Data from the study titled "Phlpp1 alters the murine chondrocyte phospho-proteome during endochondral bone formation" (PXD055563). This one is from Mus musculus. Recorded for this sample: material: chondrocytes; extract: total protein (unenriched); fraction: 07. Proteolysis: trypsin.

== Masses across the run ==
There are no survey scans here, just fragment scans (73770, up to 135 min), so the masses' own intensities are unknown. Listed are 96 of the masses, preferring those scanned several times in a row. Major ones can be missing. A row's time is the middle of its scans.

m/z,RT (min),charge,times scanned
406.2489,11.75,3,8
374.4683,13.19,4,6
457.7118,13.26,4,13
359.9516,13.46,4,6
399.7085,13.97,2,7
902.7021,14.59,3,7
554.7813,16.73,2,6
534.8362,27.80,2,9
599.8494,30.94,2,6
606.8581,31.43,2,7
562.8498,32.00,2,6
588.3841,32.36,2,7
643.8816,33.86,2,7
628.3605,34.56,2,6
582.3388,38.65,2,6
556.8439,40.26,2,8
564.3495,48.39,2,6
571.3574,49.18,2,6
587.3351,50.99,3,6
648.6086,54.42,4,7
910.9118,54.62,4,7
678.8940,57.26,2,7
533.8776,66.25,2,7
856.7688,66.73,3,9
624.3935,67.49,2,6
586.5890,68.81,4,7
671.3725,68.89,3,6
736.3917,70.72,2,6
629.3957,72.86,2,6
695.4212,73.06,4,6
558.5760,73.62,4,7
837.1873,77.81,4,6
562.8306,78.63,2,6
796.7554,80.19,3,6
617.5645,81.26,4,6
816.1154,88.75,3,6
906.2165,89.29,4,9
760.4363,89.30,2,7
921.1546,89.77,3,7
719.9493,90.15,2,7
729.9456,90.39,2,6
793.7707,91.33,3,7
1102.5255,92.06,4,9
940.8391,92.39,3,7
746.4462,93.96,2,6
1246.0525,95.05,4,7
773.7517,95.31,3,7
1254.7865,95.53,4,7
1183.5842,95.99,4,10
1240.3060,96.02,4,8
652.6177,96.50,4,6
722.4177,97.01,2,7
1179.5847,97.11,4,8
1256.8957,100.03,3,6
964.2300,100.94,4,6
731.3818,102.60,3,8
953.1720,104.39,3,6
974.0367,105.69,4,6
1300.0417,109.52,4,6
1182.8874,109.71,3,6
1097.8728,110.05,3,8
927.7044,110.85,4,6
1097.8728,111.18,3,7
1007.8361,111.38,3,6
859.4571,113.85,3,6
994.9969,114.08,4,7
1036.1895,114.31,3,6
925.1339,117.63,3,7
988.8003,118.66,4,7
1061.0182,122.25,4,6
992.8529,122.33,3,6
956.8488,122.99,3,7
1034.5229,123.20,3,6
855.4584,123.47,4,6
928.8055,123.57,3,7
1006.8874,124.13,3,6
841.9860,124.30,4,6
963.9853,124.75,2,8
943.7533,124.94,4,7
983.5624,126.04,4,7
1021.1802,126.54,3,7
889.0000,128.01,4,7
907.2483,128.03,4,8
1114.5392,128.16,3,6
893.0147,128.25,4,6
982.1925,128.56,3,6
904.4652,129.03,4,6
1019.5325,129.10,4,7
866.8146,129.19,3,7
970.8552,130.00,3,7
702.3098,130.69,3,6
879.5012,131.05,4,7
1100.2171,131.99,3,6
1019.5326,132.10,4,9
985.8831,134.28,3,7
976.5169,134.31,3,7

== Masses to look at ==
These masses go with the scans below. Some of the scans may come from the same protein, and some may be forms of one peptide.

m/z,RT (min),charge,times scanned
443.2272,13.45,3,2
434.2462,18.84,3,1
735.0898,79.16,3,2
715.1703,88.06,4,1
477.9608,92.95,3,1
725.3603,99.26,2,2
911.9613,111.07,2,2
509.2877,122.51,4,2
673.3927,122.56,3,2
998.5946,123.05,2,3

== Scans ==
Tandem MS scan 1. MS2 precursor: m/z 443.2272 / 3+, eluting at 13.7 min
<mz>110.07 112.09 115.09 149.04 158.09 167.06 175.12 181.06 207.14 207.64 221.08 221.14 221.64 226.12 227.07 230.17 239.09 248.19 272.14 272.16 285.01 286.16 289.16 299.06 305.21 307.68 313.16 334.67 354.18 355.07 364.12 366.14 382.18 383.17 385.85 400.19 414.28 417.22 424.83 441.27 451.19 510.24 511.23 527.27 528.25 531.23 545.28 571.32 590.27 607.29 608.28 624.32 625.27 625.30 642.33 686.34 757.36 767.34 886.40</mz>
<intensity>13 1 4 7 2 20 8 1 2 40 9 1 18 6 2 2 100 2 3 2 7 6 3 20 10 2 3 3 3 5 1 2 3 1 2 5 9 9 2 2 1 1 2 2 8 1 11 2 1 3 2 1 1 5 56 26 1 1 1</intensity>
Ranked matches:
#1 (tmtpro)-HEDPQQNR - 0.99
Peak identities: 110.07 is imm. H, 112.09 is imm. R-NH3, 158.09 is y1-NH3, 175.12 is y1, 221.64 is b1++, 226.12 is int(PQ), 272.14 is y2-NH3, 286.16 is b2++, 289.16 is y2, 305.21 is cleaved tag, 313.16 is y5-NH3++, 334.67 is b3-H2O++, 354.18 is int(PQQ), 400.19 is y3-NH3, 414.28 is a1, 417.22 is y3, 527.27 is y4-H2O, 528.25 is y4-NH3, 545.28 is y4, 571.32 is b2, 625.30 is y5-NH3, 642.33 is y5, 686.34 is b3, 757.36 is y6, 886.40 is y7

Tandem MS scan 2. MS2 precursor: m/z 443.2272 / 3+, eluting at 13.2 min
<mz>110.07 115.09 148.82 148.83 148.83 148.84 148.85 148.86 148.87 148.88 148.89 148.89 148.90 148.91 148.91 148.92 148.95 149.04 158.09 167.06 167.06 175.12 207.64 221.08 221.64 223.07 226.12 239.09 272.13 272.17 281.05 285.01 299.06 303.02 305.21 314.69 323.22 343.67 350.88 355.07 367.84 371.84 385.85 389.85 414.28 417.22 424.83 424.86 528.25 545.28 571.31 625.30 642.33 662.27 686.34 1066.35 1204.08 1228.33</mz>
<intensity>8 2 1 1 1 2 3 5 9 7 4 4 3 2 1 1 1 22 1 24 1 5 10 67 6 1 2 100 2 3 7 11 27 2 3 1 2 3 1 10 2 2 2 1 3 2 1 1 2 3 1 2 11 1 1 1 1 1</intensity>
The same precursor as scan 1. Recurring here: scan 1's b1++, b2, b3, y1, y3, y4 and y5.
Ranked matches:
#1 (tmtpro)-HEDPQQNR - 0.90
Peak identities: 110.07 is imm. H, 158.09 is y1-NH3, 175.12 is y1, 221.64 is b1++, 272.13 is y2-NH3, 305.21 is cleaved tag, 343.67 is b3++, 414.28 is a1, 417.22 is y3, 528.25 is y4-NH3, 545.28 is y4, 571.31 is b2, 625.30 is y5-NH3, 642.33 is y5, 686.34 is b3

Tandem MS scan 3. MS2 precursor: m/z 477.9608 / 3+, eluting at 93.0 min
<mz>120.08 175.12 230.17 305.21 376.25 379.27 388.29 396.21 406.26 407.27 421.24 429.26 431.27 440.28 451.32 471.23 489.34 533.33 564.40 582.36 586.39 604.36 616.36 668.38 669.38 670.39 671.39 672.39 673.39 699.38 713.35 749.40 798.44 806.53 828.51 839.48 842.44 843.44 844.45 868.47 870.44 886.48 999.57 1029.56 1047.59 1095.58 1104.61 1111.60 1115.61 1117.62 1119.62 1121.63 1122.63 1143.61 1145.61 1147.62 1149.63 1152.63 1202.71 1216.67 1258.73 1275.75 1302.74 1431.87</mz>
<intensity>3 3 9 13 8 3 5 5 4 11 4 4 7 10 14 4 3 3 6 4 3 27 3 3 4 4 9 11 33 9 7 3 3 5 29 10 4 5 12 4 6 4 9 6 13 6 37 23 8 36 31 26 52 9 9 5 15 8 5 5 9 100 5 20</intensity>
Ranked matches:
#1 (tmtpro)-ALDLELK(tmtpro) plus a sodium ion in place of a proton (+21.982 Da), site not determined - 0.40
Peak identities: 305.21 is cleaved tag, 376.25 is b1, 451.32 is y1, 489.34 is b2, 564.40 is y2, 604.36 is b3, 828.51 is y4, 868.47 is b5, 1431.87 is prec

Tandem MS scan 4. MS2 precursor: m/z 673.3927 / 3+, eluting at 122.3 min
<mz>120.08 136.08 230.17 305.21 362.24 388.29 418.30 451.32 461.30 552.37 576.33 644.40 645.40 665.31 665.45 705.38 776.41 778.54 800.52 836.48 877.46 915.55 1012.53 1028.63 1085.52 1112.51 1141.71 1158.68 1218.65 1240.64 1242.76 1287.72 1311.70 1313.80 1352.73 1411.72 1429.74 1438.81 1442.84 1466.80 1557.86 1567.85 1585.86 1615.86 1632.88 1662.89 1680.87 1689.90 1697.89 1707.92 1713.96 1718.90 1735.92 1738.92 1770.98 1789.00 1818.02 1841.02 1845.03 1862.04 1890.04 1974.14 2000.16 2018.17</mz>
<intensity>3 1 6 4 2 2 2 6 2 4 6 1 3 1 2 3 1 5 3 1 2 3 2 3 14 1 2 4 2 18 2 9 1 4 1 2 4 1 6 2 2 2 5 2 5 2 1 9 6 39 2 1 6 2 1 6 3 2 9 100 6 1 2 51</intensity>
Ranked matches:
#1 (tmtpro)-GVDEATIIDILTK(tmtpro) with a sodium ion in place of a proton (+21.982 Da) (unlocalised) - 0.90
Peak identities: 305.21 is cleaved tag, 362.24 is b1, 451.32 is y1, 461.30 is b2, 552.37 is y2, 576.33 is b3, 665.45 is y3, 705.38 is b4, 776.41 is b5, 778.54 is y4, 877.46 is b6, 915.55 is y5, 1028.63 is y6, 1141.71 is y7, 1240.64 is b9, 1242.76 is y8, 1313.80 is y9, 1438.81 is a11, 1442.84 is y10, 1466.80 is b11, 1557.86 is y11, 1567.85 is b12, 2018.17 is prec

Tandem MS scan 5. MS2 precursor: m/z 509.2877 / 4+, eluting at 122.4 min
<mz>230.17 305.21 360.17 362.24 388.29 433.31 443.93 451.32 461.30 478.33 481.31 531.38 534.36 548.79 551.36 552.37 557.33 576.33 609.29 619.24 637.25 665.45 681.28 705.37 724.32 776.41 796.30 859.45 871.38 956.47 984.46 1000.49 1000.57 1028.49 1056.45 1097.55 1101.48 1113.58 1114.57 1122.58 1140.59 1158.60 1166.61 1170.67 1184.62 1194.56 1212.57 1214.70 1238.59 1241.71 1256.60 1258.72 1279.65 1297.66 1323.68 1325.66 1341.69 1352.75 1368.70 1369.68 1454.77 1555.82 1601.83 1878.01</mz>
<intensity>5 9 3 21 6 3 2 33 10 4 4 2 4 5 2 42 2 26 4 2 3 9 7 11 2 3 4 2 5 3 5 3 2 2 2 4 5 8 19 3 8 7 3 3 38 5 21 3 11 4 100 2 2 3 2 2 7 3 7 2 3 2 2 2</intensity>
Compared with scan 4, this peptide measures about 15.97 Da heavier. The peaks in common include that scan's b1, b2, b3, b4, b5, y1, y2 and y3. Moved by the same mass: that scan's b9 to 1256.60, y8 to 1258.72.
Ranked matches:
#1 (tmtpro)-GVDEATIIDILTK(tmtpro), carrying a calcium ion in place of two protons (+37.947 Da) at an undetermined site - 0.90
Peak identities: 305.21 is cleaved tag, 362.24 is b1, 433.31 is a2, 451.32 is y1, 461.30 is b2, 534.36 is y2-H2O, 552.37 is y2, 576.33 is b3, 665.45 is y3, 705.37 is b4, 776.41 is b5, 859.45 is b6-H2O, 1238.59 is b9-H2O, 1256.60 is b9, 1258.72 is y8, 1341.69 is a10, 1369.68 is b10, 1555.82 is y11-H2O

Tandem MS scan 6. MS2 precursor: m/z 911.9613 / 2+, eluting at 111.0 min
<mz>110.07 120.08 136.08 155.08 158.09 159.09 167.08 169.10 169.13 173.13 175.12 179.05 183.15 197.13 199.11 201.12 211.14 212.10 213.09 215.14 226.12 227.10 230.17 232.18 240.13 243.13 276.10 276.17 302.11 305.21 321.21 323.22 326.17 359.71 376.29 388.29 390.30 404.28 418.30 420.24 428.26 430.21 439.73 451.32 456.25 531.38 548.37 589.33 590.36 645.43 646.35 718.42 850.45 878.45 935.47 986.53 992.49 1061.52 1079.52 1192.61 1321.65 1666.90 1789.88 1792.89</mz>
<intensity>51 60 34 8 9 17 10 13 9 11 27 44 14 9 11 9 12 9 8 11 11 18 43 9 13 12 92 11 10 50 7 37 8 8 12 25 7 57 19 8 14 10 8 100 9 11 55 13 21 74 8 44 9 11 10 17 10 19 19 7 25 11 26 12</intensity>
Ranked matches:
#1 (tmtpro)-VWQC(cam)GGSLEIIPC(cam) - 0.99
Peak identities: 159.09 is imm. W, 179.05 is y1, 276.10 is y2, 305.21 is cleaved tag, 376.29 is a1, 404.28 is b1, 590.36 is b2, 718.42 is b3, 850.45 is a4, 878.45 is b4, 935.47 is b5, 992.49 is b6, 1061.52 is b7-H2O, 1079.52 is b7, 1192.61 is b8, 1321.65 is b9

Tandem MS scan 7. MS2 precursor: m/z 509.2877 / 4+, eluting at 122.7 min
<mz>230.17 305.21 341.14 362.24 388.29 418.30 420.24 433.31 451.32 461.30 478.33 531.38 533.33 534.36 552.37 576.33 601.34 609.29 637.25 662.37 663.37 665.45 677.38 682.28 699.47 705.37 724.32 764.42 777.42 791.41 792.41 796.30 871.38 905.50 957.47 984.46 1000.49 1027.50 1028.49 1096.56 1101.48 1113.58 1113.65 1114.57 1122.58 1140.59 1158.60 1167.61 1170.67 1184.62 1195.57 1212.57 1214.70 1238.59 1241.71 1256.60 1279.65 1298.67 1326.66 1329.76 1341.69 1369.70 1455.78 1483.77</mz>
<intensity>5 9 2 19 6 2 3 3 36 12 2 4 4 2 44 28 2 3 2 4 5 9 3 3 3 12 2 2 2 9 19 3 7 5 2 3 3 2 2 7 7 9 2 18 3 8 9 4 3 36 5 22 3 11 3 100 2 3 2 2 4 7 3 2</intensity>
The same precursor as scan 5 and at about the same time. The peaks in common include scan 5's b1, b2, b3, b4, b9, y1, y2 and y3.
Ranked matches:
#1 (tmtpro)-GVDEATIIDILTK(tmtpro) + a calcium ion in place of two protons (+37.947 Da) (site open) - 0.90
Peak identities: 305.21 is cleaved tag, 362.24 is b1, 433.31 is a2, 451.32 is y1, 461.30 is b2, 534.36 is y2-H2O, 552.37 is y2, 576.33 is b3, 665.45 is y3, 677.38 is a4, 705.37 is b4, 1238.59 is b9-H2O, 1241.71 is y8-NH3, 1256.60 is b9, 1329.76 is y9

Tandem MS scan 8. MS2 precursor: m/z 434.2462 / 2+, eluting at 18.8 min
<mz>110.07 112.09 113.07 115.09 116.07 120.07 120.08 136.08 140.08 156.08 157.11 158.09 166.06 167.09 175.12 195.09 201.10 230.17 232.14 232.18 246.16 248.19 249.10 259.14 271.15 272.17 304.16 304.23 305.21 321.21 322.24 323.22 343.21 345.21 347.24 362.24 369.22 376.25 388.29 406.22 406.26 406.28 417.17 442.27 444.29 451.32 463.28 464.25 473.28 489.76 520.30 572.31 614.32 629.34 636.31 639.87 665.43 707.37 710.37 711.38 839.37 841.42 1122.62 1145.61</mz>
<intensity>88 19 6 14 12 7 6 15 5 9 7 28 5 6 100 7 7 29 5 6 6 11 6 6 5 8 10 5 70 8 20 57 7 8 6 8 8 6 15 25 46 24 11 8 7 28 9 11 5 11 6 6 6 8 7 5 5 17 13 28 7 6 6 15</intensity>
Ranked matches: unidentified

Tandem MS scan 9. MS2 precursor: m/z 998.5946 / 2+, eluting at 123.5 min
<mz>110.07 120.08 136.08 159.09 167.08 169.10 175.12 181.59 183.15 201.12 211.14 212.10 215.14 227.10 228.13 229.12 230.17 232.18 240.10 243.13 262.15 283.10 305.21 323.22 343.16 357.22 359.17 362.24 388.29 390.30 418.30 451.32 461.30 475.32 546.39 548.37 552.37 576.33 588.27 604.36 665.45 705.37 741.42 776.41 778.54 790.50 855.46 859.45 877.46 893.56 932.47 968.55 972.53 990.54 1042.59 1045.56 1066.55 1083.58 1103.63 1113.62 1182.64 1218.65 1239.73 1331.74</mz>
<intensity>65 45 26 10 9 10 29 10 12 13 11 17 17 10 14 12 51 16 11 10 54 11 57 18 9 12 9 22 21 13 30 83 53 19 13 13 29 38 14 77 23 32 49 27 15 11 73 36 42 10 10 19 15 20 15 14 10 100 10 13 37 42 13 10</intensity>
Against scan 4, the neutral mass is about 21.98 Da lighter. Shared peaks include that scan's b3, b4, b5, b6, y1, y2, y3 and y4. Moved by the same mass: that scan's b9 to 1218.65, y5 to 893.56.
Ranked matches:
#1 (tmtpro)-GVDEATIIDILTK(tmtpro) - 0.99
Peak identities: 305.21 is cleaved tag, 362.24 is b1, 451.32 is y1, 461.30 is b2, 552.37 is y2, 576.33 is b3, 665.45 is y3, 705.37 is b4, 776.41 is b5, 778.54 is y4, 859.45 is b6-H2O, 877.46 is b6, 893.56 is y5, 972.53 is b7-H2O, 990.54 is b7, 1103.63 is b8, 1218.65 is b9, 1331.74 is b10

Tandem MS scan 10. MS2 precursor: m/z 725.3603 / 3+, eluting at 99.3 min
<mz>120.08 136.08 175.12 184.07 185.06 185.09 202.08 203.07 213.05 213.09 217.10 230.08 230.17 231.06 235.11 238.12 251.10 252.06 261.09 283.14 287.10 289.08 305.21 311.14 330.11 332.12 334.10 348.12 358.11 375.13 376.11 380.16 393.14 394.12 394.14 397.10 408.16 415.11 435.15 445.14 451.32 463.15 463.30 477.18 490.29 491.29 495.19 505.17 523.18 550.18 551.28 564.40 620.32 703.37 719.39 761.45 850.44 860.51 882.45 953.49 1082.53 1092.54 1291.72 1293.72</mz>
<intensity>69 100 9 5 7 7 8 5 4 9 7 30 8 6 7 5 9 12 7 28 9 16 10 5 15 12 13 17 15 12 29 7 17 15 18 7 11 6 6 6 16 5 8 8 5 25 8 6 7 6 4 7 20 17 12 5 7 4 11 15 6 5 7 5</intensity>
Ranked matches:
#1 (tmtpro)-WPDFNQEAYVGGTMVR - 0.99
Peak identities: 120.08 is imm. F, 136.08 is imm. Y, 175.12 is y1, 305.21 is cleaved tag, 463.30 is a1, 491.29 is b1, 620.32 is y6, 703.37 is b3, 719.39 is y7, 850.44 is b4, 882.45 is y8, 953.49 is y9, 1082.53 is y10, 1092.54 is b6

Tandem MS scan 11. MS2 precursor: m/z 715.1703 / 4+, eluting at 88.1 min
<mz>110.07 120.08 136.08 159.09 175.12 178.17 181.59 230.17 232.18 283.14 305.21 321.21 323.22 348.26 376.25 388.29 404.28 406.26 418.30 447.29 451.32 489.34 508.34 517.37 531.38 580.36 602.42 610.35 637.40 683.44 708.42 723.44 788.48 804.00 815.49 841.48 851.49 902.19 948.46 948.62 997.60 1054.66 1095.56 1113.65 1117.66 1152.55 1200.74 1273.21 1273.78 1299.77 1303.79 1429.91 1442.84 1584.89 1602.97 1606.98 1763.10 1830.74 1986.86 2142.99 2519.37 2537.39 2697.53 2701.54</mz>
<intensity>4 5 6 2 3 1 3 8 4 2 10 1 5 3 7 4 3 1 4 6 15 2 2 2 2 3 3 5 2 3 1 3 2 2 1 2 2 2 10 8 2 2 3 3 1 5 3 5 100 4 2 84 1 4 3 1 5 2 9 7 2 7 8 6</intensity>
Ranked matches:
#1 (tmtpro)-AAYLQEN(deam)GK(tmtpro)PLDEVLRK(tmtpro) - 0.98
Peak identities: 136.08 is imm. Y, 305.21 is cleaved tag, 348.26 is a1, 376.25 is b1, 447.29 is b2, 451.32 is y1, 610.35 is b3, 637.40 is y8++, 723.44 is b4, 841.48 is b10++, 851.49 is b5, 948.62 is y5, 1095.56 is b7, 1273.78 is y8, 1584.89 is b9, 1763.10 is y10

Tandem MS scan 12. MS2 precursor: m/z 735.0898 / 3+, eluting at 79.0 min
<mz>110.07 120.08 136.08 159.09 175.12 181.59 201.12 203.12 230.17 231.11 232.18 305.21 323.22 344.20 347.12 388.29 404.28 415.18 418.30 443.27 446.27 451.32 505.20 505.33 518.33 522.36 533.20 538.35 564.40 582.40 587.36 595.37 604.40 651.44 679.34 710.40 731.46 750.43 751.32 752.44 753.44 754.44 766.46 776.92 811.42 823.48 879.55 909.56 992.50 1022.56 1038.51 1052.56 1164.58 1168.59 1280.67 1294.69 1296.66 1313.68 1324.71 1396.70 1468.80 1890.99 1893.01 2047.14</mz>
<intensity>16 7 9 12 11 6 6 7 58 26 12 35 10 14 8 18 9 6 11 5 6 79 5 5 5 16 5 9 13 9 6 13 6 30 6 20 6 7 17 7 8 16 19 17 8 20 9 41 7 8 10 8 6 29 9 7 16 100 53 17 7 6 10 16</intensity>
Ranked matches:
#1 (tmtpro)-K(tmtpro)GDWNDIDSIK(tmtpro) - 0.99
Peak identities: 159.09 is imm. W, 305.21 is cleaved tag, 451.32 is y1, 564.40 is y2, 651.44 is y3, 710.40 is b7-H2O++, 766.46 is y4, 776.92 is b8++, 811.42 is b9-H2O++, 879.55 is y5, 909.56 is b3, 1294.69 is y8, 1324.71 is b6

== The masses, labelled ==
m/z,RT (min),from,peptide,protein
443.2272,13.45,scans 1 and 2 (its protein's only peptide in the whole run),(tmtpro)-HEDPQQNR,Capn5 (rests on one peptide)
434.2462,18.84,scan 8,no label,-
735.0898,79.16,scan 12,(tmtpro)-K(tmtpro)GDWNDIDSIK(tmtpro),Galnt2
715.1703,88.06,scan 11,(tmtpro)-AAYLQEN(deam)GK(tmtpro)PLDEVLRK(tmtpro),Anxa1
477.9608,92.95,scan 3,(tmtpro)-ALDLELK(tmtpro) + a sodium ion in place of a proton (+21.982 Da) (site open) (only a guess),"Anxa1 (or a close relative), if the peptide is right"
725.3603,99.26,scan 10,(tmtpro)-WPDFNQEAYVGGTMVR,Galnt2
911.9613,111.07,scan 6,(tmtpro)-VWQC(cam)GGSLEIIPC(cam),Galnt2
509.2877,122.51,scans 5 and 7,"(tmtpro)-GVDEATIIDILTK(tmtpro) and a calcium ion in place of two protons (+37.947 Da), position not fixed by the fragments",Anxa1
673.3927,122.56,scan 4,"(tmtpro)-GVDEATIIDILTK(tmtpro), carrying a sodium ion in place of a proton (+21.982 Da) at an undetermined site",Anxa1
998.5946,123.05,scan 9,(tmtpro)-GVDEATIIDILTK(tmtpro),Anxa1

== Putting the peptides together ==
- Scans 4, 5, 7, 9 and 11: 2 peptides of Annexin A1 (Anxa1, P10107). These scans cover residues 59-71 and 82-98 of its 346 residues. Scan 3 may belong here too.
- Scans 6, 10 and 12: 3 peptides of Polypeptide N-acetylgalactosaminyltransferase 2 (Galnt2, Q6PB93). These scans cover residues 41-51, 77-92 and 341-353 of its 570 residues.